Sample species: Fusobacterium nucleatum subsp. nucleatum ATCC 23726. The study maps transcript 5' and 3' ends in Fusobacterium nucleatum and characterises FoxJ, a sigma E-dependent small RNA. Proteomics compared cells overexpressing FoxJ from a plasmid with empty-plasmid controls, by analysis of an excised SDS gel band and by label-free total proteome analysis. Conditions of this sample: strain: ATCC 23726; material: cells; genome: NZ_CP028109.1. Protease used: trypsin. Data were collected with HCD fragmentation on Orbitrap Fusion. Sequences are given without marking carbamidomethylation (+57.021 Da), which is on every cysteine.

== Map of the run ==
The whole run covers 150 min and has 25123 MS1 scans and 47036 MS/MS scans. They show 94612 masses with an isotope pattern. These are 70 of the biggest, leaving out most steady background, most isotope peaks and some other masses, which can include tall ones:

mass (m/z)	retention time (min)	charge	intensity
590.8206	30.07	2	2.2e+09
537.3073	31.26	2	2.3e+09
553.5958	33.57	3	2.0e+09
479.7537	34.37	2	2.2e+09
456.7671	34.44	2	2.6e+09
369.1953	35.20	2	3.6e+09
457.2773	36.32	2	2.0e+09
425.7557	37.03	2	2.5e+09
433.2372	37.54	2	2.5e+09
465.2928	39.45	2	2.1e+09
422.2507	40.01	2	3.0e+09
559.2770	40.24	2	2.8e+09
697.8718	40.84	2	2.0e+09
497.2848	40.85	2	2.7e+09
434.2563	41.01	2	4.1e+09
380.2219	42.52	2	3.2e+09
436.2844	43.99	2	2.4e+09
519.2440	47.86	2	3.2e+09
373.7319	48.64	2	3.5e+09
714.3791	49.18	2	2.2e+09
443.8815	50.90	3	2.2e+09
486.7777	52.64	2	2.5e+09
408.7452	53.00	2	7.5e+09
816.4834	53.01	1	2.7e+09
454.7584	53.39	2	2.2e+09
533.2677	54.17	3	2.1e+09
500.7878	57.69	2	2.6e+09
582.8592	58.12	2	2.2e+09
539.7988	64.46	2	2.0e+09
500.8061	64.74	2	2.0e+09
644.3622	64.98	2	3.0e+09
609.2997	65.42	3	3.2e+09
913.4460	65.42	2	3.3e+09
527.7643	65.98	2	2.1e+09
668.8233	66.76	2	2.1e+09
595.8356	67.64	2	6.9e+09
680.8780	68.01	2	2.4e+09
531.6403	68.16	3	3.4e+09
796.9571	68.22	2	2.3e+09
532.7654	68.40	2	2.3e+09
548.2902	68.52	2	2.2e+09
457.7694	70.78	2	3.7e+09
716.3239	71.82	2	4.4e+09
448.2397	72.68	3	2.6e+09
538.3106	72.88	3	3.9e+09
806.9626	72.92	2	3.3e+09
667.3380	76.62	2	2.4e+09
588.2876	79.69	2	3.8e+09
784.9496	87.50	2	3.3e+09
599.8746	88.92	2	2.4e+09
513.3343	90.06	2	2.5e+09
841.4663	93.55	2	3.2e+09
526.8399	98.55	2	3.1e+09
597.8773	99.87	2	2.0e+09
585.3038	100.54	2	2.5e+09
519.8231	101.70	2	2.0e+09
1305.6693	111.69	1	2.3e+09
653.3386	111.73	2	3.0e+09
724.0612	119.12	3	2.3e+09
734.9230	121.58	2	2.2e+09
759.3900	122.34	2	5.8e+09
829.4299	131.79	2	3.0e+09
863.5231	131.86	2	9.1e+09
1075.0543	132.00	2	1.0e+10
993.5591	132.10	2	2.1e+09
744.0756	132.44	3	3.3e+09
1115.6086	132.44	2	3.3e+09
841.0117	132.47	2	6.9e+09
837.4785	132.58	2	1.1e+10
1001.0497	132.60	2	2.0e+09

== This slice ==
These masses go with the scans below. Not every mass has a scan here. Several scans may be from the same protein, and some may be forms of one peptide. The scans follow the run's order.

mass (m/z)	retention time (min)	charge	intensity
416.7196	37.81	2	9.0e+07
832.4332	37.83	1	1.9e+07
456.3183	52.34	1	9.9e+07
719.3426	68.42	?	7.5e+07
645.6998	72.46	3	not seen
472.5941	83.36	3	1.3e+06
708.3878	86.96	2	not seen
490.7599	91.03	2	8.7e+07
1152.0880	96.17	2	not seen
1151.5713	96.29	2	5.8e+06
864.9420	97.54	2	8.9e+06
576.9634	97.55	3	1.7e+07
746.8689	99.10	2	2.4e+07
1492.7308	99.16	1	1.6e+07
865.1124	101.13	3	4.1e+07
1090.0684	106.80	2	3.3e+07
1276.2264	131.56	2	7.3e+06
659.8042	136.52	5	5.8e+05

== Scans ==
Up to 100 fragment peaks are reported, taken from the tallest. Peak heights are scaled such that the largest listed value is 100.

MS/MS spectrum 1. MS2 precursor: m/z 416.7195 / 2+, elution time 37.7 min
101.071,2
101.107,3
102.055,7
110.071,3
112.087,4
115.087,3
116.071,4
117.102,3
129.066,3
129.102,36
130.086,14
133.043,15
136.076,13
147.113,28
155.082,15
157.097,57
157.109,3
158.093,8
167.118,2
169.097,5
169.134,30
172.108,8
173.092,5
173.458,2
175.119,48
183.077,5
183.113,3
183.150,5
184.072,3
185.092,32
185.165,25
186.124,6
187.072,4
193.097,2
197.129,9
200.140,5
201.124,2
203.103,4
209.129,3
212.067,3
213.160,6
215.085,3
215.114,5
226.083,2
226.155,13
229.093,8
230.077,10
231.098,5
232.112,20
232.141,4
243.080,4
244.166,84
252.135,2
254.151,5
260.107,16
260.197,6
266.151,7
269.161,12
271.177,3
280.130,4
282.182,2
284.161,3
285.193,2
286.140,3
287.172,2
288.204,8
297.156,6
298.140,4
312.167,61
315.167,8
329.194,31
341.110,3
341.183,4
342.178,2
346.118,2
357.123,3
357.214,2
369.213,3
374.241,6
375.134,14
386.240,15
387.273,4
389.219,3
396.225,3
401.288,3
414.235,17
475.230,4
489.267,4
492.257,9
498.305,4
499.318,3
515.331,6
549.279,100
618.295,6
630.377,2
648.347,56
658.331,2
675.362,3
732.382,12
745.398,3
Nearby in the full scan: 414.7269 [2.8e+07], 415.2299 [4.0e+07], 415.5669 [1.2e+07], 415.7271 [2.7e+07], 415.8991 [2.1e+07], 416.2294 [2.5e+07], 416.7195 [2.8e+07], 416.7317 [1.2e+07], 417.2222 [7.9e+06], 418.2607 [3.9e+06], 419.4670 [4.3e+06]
Suggested sequence: SPVGYPGR (very strong, 99%)
Ions assigned: y5 549.28; y3-NH3 312.17; a2 157.10; y6 648.35; y1 175.12; b2 185.09; y3 329.19; int(PV-CO) 169.13; int(PG) 155.08; Y immonium 136.08; y4 492.26; int(PV) 197.13; y1-NH3 158.09; b3-H2O 266.15; y2-NH3 215.11; int(PVG) 254.15; R-NH3 immonium 112.09; b4 341.18; y2 232.14; y4-NH3 475.23; y7 745.40; y1-H2O 157.11; b3 284.16

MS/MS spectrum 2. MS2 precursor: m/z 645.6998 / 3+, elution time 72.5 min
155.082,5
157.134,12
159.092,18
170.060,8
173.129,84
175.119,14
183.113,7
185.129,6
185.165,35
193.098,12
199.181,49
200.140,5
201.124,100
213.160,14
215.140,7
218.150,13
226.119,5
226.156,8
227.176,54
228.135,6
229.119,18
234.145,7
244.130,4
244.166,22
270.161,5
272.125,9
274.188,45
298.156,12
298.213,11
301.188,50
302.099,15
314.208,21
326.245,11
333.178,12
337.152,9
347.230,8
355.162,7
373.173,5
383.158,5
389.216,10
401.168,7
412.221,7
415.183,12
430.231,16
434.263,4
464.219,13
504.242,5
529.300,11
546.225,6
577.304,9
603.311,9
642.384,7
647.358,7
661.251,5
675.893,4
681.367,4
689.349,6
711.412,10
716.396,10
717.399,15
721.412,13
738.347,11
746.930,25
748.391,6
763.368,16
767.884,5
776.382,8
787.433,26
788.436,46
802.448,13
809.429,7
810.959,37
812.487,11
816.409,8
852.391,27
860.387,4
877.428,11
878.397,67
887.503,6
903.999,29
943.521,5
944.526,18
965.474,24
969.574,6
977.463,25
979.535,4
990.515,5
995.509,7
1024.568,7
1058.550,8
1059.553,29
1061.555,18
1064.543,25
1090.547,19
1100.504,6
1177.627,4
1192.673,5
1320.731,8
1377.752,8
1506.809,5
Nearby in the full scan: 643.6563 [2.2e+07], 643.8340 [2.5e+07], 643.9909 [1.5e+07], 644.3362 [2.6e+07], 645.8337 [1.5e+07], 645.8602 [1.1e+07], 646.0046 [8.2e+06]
Suggested sequence: KWQAAGRLPDAVIVEGPK (very strong, 99%)
Ions assigned: y3 301.19; y16++ 810.96; y17++ 904.00; y15++ 746.93; y2 244.17; W immonium 159.09; y4 430.23; y16-NH3++ 802.45; b2-NH3 298.16; y8 812.49; y5 529.30; y14++ 711.41; y2-H2O 226.16; b12++ 647.36; y10 1024.57; y4-H2O 412.22; y6 642.38; y13++ 675.89

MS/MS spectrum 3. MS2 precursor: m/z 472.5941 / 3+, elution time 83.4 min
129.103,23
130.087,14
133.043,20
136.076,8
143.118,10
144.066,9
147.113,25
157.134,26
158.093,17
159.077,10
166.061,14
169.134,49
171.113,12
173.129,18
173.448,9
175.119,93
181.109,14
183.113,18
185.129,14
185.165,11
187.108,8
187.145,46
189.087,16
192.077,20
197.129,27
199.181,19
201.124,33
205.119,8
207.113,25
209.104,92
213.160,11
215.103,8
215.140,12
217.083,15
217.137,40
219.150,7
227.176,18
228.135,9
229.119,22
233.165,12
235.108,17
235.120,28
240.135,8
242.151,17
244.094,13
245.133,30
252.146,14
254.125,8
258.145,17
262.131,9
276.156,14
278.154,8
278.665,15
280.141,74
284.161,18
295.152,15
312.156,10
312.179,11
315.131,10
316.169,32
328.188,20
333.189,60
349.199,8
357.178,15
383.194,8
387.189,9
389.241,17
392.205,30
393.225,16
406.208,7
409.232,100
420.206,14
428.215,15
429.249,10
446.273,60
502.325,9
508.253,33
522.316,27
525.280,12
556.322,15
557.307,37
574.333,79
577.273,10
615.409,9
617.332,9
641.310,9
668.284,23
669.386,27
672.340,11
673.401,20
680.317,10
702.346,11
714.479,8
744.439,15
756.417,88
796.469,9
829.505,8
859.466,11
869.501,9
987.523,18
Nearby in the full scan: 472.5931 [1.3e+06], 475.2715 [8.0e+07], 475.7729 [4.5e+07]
Suggested sequence: IMALGADAVQLGTR (very strong, 99%)
Ions assigned: y1 175.12; y5 574.33; y4 446.27; y3 333.19; a2 217.14; b3 316.17; b2 245.13; y6 673.40; y10 987.52; y1-NH3 158.09; int(ALG) 242.15; y5-H2O++ 278.67; int(LGAD) 357.18; y7 744.44; y5-H2O 556.32; int(GAD) 244.09; y8 859.47; b7 672.34; int(GADA) 315.13; b4 429.25
Probably mixed in: AHAIDCMDTISFLPHR, 4+, precursor 471.73. Ions: b2 209.10; b3 280.14; y2 312.18; b4 393.23; y3 409.23; b5 508.25; y4 522.32; b6 668.28; y5 669.39; y6 756.42; y7 869.50

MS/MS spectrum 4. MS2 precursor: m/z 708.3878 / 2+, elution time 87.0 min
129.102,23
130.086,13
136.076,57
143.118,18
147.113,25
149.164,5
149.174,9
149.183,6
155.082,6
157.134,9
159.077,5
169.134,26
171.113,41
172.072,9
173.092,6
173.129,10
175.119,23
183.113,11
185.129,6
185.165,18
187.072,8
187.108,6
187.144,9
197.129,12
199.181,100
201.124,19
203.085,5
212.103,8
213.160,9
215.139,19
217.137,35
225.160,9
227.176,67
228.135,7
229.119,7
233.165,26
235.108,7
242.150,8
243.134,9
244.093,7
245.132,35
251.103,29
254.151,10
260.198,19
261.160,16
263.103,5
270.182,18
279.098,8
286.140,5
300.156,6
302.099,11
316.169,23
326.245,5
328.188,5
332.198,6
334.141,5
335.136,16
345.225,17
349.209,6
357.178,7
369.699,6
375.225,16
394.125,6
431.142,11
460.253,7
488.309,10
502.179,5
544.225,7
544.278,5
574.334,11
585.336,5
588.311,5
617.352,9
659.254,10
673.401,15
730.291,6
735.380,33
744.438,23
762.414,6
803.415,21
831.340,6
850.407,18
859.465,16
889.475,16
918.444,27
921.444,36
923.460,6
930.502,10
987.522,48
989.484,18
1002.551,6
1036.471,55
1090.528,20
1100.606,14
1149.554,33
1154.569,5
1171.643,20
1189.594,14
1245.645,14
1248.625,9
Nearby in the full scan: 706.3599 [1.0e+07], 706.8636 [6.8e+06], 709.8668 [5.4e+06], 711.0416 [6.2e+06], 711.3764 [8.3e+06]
Same neutral mass as scan 3, at another charge, but 4 min later. Shared peaks include that scan's b2, b3, y1, y5, y6, y7, y8 and y10.
Suggested sequence: IMALGADAVQLGTR (very strong, 99%)
Ions assigned: y10 987.52; a2 217.14; b2 245.13; y1 175.12; b3 316.17; y7 744.44; y12 1171.64; y8 859.47; y6 673.40; y11 1100.61; y5 574.33; y9 930.50

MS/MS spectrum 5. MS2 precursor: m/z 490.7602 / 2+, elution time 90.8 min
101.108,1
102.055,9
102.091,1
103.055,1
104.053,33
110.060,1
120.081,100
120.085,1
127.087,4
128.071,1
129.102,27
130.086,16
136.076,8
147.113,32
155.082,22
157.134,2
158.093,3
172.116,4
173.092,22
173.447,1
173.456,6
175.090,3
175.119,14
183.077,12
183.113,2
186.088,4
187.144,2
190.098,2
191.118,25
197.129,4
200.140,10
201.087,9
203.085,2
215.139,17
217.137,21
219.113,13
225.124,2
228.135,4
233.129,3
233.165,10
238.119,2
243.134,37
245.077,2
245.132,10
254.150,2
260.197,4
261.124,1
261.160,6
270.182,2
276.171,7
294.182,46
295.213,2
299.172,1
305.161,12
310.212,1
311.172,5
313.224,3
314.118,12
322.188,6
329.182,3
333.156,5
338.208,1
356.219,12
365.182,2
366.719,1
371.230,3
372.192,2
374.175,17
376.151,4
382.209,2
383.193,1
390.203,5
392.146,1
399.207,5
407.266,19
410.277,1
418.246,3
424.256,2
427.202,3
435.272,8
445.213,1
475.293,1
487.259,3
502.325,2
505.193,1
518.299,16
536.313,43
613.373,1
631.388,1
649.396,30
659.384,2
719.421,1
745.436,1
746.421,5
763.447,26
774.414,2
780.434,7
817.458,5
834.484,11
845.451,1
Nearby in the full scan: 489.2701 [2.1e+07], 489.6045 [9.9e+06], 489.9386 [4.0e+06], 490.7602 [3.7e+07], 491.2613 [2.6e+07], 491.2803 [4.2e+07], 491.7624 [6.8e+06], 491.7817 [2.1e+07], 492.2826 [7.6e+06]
Suggested sequence: EAMIELFK (very weak, 35%); alternatively EAMLELFK (very weak, 30%); alternatively EAMIEIFK (very weak, 30%)
Mass alone cannot separate the I and L versions.
Ions assigned, taking the likeliest candidate: F immonium 120.08; y2 294.18; y4 536.31; int(IE) 243.13; M immonium 104.05; y1 147.11; y5 649.40; y1-H2O 129.10; a2 173.09; int(MI-CO) 217.14; y3 407.27; int(IE-CO) 215.14; int(MIE) 374.18; y4-H2O 518.30; y1-NH3 130.09; int(IEL) 356.22; b2-H2O 183.08; b3-H2O 314.12; int(LF-CO) 233.17; int(MI) 245.13; b2 201.09; a1 102.06; y6 780.43; y2-H2O 276.17; int(LF) 261.16; int(ELF) 390.20; b4-H2O 427.20; int(MIEL) 487.26; int(AM-CO) 175.09; y6-NH3++ 382.21; int(AM) 203.09; int(IE-H2O) 225.12; int(ELF-H2O) 372.19; b4 445.21; int(IEL-H2O) 338.21; y5-H2O 631.39; K immonium 101.11
Probably mixed in: FANLTIFR, 2+, precursor 491.28. Ions: y1 175.12; b2 219.11; y2 322.19; b3 333.16; y3 435.27; y6 763.45; y7 834.48

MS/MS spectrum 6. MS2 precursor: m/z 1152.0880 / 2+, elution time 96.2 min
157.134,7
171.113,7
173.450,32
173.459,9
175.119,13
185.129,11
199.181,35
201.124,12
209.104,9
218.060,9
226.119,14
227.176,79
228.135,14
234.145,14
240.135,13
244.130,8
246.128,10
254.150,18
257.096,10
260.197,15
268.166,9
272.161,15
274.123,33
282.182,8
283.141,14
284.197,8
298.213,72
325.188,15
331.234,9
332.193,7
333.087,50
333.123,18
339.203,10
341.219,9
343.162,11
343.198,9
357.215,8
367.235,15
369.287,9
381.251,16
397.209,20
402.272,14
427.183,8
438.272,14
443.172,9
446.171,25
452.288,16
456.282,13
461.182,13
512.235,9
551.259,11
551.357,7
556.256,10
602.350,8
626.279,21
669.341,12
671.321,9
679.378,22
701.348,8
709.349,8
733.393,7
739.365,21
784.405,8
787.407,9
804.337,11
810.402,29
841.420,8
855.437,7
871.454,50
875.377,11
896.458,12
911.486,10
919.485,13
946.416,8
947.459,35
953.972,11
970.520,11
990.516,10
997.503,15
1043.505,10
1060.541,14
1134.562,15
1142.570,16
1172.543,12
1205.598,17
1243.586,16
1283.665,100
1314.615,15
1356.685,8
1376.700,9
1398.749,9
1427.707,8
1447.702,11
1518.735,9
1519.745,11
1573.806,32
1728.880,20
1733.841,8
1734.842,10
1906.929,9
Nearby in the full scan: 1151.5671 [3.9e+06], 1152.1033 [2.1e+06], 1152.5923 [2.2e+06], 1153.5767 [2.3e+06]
Suggested sequence: no confident match

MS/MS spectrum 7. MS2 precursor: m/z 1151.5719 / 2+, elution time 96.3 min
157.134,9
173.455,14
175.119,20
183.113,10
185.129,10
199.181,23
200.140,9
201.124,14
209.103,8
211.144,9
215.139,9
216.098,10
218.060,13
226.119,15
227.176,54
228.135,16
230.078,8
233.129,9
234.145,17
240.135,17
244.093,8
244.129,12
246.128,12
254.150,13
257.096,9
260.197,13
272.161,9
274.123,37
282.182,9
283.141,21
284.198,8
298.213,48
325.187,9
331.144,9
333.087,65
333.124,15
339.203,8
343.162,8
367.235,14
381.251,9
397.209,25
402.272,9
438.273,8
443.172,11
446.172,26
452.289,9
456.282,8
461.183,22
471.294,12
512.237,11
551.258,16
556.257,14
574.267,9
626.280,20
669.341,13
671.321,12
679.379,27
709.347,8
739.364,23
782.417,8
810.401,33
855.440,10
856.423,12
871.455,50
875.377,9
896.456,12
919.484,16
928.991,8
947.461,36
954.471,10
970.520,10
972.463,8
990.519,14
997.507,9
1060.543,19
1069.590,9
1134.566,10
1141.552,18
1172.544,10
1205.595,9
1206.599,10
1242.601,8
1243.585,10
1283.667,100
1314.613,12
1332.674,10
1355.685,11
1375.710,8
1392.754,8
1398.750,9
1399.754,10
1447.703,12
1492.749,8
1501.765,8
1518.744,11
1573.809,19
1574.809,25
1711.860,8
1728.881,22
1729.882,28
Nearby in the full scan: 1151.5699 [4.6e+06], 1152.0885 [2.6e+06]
Suggested sequence: ICGDKPLACNILHALNDYSK (weak, 50%); alternatively ICGDKPLACNILHAINDYSK (weak, 50%)
Mass alone cannot separate the I and L versions.
Ions assigned, taking the likeliest candidate: int(CGD) 333.09; b2 274.12; y8 947.46; y7 810.40; y15 13C 1729.88; b4 446.17; y3 397.21; y6 739.36; y15 1728.88; int(CGDK) 461.18; y5 626.28; y9 1060.54; y2 234.15; b5-H2O 556.26; b12-H2O++ 669.34; y15-NH3++ 856.42; b6 671.32; a2 246.13; y12 1447.70; y13 1518.74; y4 512.24; b12 1355.69; b8 855.44; int(PLA) 282.18; b3 331.14; b5 574.27; y15-NH3 1711.86; b11 1242.60; int(LND) 343.16; y16++ 928.99; b13 1492.75
Probably mixed in: ILAVTACPTGIAHTYMAEAALK, 2+, precursor 1151.60. Ions: b2 227.18; y2 260.20; b3 298.21; y4 402.27; y8 896.46; y9 997.51; y10 1134.57; y11 1205.60; y13 1375.71; y15 1573.81

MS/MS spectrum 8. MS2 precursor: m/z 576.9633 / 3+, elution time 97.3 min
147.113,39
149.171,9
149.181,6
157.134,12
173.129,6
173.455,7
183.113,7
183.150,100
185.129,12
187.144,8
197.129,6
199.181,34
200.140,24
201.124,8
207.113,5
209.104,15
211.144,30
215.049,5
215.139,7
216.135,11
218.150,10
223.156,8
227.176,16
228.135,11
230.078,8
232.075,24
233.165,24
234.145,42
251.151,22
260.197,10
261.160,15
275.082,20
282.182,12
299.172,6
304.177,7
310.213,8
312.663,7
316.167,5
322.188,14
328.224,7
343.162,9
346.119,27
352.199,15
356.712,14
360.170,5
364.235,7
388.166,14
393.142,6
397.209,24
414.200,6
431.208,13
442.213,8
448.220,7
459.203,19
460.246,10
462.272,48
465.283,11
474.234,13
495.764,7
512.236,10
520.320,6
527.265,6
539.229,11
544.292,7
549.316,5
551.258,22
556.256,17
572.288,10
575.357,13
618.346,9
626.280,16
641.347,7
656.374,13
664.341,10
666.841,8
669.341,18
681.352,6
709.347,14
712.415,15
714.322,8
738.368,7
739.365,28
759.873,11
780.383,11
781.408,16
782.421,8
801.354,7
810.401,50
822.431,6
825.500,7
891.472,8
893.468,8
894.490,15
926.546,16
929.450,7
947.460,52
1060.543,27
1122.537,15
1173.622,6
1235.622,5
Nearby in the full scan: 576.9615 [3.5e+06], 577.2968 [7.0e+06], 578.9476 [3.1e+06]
Suggested sequence: PLACNILHALNDYSK (moderate, 70%); alternatively PLACNILHAINDYSK (very weak, 30%)
Mass alone cannot separate the I and L versions.
Ions assigned, taking the likeliest candidate: a2 183.15; y8 947.46; y7 810.40; y2 234.15; y1 147.11; b2 211.14; y6 739.37; int(ACN) 346.12; y9 1060.54; y3 397.21; int(LACN) 459.20; b6 669.34; b5 556.26; y5 626.28; int(CNI) 388.17; int(LHA) 322.19; y8++ 474.23; b3 282.18; y2-H2O 216.14; b5-NH3 539.23; y13++ 759.87; y4 512.24; b8++ 460.25; int(LND) 343.16; b7 782.42; b12++ 666.84; b4 442.21; b9++ 495.76; a6 641.35; y8-H2O 929.45; int(ILH) 364.24; int(ALN) 299.17; int(ALND) 414.20; y10 1173.62; int(NDY) 393.14

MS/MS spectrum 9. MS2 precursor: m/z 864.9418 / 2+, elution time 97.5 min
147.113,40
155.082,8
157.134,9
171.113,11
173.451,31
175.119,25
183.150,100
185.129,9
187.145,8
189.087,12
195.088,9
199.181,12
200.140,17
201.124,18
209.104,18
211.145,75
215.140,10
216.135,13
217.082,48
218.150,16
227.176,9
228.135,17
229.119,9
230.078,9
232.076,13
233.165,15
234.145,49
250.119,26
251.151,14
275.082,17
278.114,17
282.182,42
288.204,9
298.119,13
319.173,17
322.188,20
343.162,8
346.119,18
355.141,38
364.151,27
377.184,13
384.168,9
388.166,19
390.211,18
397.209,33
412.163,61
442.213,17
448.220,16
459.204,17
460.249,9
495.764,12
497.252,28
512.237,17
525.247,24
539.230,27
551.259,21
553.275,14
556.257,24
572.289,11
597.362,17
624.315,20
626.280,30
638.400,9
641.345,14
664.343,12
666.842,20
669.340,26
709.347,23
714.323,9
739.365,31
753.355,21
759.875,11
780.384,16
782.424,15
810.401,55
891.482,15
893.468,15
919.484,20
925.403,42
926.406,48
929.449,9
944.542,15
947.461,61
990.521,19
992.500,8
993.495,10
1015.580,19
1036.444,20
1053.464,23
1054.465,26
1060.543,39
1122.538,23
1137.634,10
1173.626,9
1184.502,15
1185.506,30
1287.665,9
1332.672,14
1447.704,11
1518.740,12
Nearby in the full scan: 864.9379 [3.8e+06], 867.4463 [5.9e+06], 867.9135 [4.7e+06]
Suggested sequence: PLACNILHALNDYSK (moderate, 70%); alternatively PLACNILHAINDYSK (very weak, 30%)
Mass alone cannot separate the I and L versions.
Ions assigned, taking the likeliest candidate: a2 183.15; b2 211.15; y8 947.46; y7 810.40; y2 234.15; b3 282.18; y1 147.11; y9 1060.54; y3 397.21; y6 739.37; y5 626.28; b5-NH3 539.23; b6 669.34; b5 556.26; b12++ 666.84; int(LHA) 322.19; b8 919.48; int(CNI) 388.17; b9 990.52; int(HA) 209.10; int(ACN) 346.12; int(CN) 275.08; int(NI-CO) 200.14; int(NI) 228.14; int(LACN) 459.20; y4 512.24; b4 442.21; b7 782.42; a6 641.35; int(LH) 251.15; b12 1332.67; int(AC) 232.08; y2-H2O 216.14; b9++ 495.76; int(IL-CO) 199.18; y13 1518.74; y12 1447.70; y13++ 759.88; int(LA-CO) 157.13; y8-H2O 929.45; y11 1287.67; b8++ 460.25; y10 1173.63; int(IL) 227.18; int(LA) 185.13; int(ND) 230.08; int(LND) 343.16

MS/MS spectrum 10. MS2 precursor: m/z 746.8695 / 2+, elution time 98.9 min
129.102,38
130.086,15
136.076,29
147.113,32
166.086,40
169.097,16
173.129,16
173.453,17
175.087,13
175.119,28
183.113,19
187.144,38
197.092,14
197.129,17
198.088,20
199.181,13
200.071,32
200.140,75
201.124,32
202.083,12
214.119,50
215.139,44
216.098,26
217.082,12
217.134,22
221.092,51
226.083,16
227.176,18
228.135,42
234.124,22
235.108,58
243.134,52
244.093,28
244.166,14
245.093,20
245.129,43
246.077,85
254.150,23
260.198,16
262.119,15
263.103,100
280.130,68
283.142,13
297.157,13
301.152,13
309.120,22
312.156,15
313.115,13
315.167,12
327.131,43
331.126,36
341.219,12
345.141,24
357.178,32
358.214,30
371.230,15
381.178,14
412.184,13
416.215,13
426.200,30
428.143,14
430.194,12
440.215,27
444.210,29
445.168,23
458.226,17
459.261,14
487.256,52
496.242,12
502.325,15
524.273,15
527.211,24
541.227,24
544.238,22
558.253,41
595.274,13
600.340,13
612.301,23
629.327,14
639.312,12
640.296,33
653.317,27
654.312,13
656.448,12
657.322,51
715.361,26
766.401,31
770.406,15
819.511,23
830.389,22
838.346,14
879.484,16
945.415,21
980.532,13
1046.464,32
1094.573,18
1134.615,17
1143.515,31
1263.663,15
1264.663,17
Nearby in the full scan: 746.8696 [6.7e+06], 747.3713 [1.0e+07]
Suggested sequence: VNSENIIENTVNF (very strong, 99%)
Ions assigned: y2-NH3 263.10; y2 280.13; b6 657.32; b2 214.12; y1 166.09; b6-NH3 640.30; b5-NH3 527.21; b5 544.24; b7 770.41; y2-H2O 262.12; b2-NH3 197.09; a6 629.33; b3 301.15; b4-H2O 412.18; b3-H2O 283.14; b6-H2O 639.31; b4 430.19

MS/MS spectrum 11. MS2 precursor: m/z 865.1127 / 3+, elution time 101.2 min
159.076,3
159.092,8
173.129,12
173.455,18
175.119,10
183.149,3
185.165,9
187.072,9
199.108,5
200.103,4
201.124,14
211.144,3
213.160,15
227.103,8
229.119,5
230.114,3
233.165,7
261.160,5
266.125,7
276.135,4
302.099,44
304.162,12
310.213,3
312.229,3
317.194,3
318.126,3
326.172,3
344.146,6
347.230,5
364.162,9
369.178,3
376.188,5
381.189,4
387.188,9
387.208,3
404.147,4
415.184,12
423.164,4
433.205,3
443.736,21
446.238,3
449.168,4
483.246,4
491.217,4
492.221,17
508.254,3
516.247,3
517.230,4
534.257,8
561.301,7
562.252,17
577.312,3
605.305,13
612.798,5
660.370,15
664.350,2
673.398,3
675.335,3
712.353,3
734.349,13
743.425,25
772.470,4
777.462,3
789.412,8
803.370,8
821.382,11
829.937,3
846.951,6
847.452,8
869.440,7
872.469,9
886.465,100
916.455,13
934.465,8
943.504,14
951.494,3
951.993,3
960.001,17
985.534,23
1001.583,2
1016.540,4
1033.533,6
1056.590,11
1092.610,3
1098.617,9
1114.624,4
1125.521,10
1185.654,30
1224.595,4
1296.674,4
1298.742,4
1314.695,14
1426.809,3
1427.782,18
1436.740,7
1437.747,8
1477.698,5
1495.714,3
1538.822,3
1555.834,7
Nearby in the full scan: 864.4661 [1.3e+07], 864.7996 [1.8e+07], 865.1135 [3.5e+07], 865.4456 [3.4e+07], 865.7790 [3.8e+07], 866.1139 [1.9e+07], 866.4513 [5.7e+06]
Suggested sequence: ADDLFIPEHQLESIVPEVKEER (weak, 50%); alternatively ADDLFLPEHQLESIVPEVKEER (weak, 50%)
Mass alone cannot separate the I and L versions.
Ions assigned, taking the likeliest candidate: y7 886.47; b3 302.10; y10 1185.65; y8 985.53; y7++ 443.74; y12 1427.78; y16++ 960.00; b5 562.25; int(PEHQ) 492.22; y5 660.37; int(SI) 201.12; y11 1314.70; int(PEHQLE) 734.35; int(PEHQL) 605.31; b4 415.18; int(SI-CO) 173.13; y2 304.16; y1 175.12; b2 187.07; int(PEH) 364.16; a4 387.19; y9 1098.62; y14++ 13C 847.45; a5 534.26; int(PE) 227.10; y6 789.41; y4 561.30; y7-NH3 869.44; y13 1555.83; int(HQ) 266.13; int(LF-CO) 233.17; y14++ 846.95; int(DDL) 344.15; int(DLF) 376.19; int(DL) 229.12; int(LF) 261.16; int(PE-CO) 199.11; b13-H2O 1477.70; y11-H2O 1296.67; int(DDLF) 491.22; y17++ 1016.54; y3 433.21; b6 675.34; int(IVP) 310.21; y16-NH3++ 13C 951.99; int(EHQL) 508.25; y13-NH3 1538.82; int(IP-CO) 183.15; int(PEVKEE) 712.35; b13 1495.71; a2 159.08; int(VPE) 326.17; y16-NH3++ 951.49; int(IP) 211.14
Probably mixed in: VIVPRPDISDSAADVLAEPIVVCR, 3+, precursor 864.47. Ions: b2 213.16; b3 312.23; y6 743.43; b7 777.46; y7 872.47; y8 943.50; y9 1056.59; b10 1092.61; b14 1436.74

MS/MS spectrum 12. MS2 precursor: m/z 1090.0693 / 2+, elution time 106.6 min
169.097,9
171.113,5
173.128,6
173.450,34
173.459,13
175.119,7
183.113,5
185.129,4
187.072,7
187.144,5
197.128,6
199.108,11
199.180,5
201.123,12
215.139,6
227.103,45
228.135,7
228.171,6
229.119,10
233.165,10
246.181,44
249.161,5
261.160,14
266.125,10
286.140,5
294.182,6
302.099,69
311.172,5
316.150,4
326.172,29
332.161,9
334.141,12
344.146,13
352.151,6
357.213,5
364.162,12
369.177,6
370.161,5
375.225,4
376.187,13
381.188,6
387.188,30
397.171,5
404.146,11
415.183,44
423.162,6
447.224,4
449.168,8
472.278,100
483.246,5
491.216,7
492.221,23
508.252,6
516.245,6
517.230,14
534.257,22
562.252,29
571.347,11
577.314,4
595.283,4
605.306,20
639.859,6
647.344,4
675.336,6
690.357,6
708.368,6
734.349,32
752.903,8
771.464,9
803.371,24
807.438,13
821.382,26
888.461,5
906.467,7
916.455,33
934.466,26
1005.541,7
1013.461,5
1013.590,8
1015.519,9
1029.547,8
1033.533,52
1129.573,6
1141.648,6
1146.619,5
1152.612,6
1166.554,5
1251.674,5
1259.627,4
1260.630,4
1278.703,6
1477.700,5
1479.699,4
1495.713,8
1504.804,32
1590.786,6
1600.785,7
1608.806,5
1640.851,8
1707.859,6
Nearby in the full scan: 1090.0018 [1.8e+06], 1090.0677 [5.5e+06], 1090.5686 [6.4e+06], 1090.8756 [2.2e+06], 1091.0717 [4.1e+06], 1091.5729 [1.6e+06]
Suggested sequence: ADDLFIPEHQLESIVPEVK (weak, 50%); alternatively ADDLFLPEHQLESIVPEVK (weak, 50%)
Mass alone cannot separate the I and L versions.
Ions assigned, taking the likeliest candidate: y4 472.28; b3 302.10; b4 415.18; y2 246.18; int(PEHQLE) 734.35; y13 1504.80; a4 387.19; int(VPE) 326.17; b5 562.25; int(PEHQ) 492.22; a5 534.26; int(PEHQL) 605.31; int(DDL) 344.15; int(DLF) 376.19; int(PEH) 364.16; y5 571.35; y7 771.46; y13++ 752.90; b13 1495.71; y9 1013.59; int(DDLF) 491.22; b2 187.07; b6 675.34; y11++ 639.86; b14-H2O 1590.79; b15 1707.86; int(EHQL) 508.25; y10 1141.65; y2-H2O 228.17; y11 1278.70; b4-H2O 397.17; b14 1608.81; y3-H2O 357.21; b13-H2O 1477.70; b10 1166.55; y3 375.23; a6 647.34

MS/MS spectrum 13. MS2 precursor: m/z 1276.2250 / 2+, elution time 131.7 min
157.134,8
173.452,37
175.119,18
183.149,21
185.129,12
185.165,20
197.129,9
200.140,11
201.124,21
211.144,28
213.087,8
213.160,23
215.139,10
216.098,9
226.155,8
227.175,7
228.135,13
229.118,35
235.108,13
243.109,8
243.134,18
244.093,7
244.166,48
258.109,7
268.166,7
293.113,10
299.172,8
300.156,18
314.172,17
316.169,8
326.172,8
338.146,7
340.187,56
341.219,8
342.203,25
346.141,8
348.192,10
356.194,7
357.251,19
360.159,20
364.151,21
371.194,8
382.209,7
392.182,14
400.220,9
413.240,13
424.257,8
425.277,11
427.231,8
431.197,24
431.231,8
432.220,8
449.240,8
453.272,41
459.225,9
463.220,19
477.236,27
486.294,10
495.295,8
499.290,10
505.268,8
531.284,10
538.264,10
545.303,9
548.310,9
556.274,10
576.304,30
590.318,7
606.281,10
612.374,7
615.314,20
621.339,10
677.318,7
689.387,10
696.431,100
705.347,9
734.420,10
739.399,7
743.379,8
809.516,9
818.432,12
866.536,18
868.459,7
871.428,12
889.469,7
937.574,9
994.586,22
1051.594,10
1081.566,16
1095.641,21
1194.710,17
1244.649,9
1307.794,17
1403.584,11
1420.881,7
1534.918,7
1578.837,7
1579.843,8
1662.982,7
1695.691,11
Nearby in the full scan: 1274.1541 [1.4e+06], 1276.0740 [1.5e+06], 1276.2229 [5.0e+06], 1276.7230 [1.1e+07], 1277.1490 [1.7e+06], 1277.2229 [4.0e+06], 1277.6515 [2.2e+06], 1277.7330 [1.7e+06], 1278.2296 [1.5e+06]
Suggested sequence: IVEYALEAGANIIVTGAGLPLELPK (very strong, 99%)
Ions assigned: y6 696.43; int(PLE) 340.19; y2 244.17; int(LPLE) 453.27; b5 576.30; int(EYAL) 477.24; b3 342.20; b2 213.16; y10 994.59; int(EYA) 364.15; y11 1095.64; a2 185.17; int(VEYA) 463.22; y3 357.25; y8 866.54; int(ALE) 314.17; y12 1194.71; y13 1307.79; int(VEY) 392.18; b7 818.43; y4 486.29; int(YAL) 348.19; b6 689.39; a5 548.31; b12 1244.65; y7 809.52; y9 937.57; b4 505.27; y2-H2O 226.16; int(ANI) 299.17; int(LEAG) 371.19; int(NII) 341.22; int(EYA-H2O) 346.14; int(GAN) 243.11; b8 889.47; y17 1662.98; int(GANI) 356.19; y14 1420.88; y15 1534.92; int(GLP) 268.17; int(EAG) 258.11

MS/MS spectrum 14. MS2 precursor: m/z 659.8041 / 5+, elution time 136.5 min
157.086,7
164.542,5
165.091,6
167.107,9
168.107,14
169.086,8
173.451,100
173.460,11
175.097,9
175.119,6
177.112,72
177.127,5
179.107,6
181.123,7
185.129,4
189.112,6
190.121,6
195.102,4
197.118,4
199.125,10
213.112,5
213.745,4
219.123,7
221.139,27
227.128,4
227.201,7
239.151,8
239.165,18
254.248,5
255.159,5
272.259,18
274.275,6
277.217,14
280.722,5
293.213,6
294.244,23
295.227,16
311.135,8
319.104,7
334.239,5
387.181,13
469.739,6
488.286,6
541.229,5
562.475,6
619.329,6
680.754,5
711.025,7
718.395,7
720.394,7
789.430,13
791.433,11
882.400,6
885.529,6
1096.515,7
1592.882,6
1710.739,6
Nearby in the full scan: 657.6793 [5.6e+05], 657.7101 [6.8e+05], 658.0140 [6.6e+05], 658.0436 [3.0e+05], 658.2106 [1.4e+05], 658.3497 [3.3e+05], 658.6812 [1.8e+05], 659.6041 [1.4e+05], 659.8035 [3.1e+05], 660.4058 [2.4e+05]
Suggested sequence: unassigned

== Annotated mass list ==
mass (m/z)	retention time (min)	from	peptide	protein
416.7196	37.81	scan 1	SPVGYPGR	Oxidoreductase, 2-nitropropane dioxygenase family protein (D5RAS2)
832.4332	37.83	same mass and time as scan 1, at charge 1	SPVGYPGR	Oxidoreductase, 2-nitropropane dioxygenase family protein (D5RAS2)
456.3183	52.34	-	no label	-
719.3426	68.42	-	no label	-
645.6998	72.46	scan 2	KWQAAGRLPDAVIVEGPK	Oxidoreductase, 2-nitropropane dioxygenase family protein (D5RAS2)
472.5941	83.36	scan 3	IMALGADAVQLGTR	Oxidoreductase, 2-nitropropane dioxygenase family protein (D5RAS2)
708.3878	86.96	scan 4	IMALGADAVQLGTR	Oxidoreductase, 2-nitropropane dioxygenase family protein (D5RAS2)
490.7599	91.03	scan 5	EAMIELFK (I or L uncertain)	Oxidoreductase, 2-nitropropane dioxygenase family protein (D5RAS2)
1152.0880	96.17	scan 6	no label	-
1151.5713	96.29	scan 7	ICGDKPLACNILHALNDYSK (I or L uncertain)	Oxidoreductase, 2-nitropropane dioxygenase family protein (D5RAS2)
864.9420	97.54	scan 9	PLACNILHALNDYSK (I or L uncertain)	Oxidoreductase, 2-nitropropane dioxygenase family protein (D5RAS2)
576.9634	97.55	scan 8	PLACNILHALNDYSK (I or L uncertain)	Oxidoreductase, 2-nitropropane dioxygenase family protein (D5RAS2)
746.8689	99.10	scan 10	VNSENIIENTVNF	Oxidoreductase, 2-nitropropane dioxygenase family protein (D5RAS2)
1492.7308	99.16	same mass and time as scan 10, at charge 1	VNSENIIENTVNF	Oxidoreductase, 2-nitropropane dioxygenase family protein (D5RAS2)
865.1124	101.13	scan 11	ADDLFIPEHQLESIVPEVKEER (I or L uncertain)	Oxidoreductase, 2-nitropropane dioxygenase family protein (D5RAS2)
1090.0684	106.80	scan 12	ADDLFIPEHQLESIVPEVK (I or L uncertain)	Oxidoreductase, 2-nitropropane dioxygenase family protein (D5RAS2)
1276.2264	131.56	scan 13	IVEYALEAGANIIVTGAGLPLELPK	Oxidoreductase, 2-nitropropane dioxygenase family protein (D5RAS2)
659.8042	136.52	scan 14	no label	-

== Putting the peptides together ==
- Scans 1, 2, 3, 4, 5, 7, 8, 9, 10, 11, 12 and 13: 10 peptides of Oxidoreductase, 2-nitropropane dioxygenase family protein (HMPREF0397_0307, D5RAS2). These scans cover residues 77-84, 89-133, 159-176, 185-206, 229-242, 272-279 and 370-382 of its 382 residues.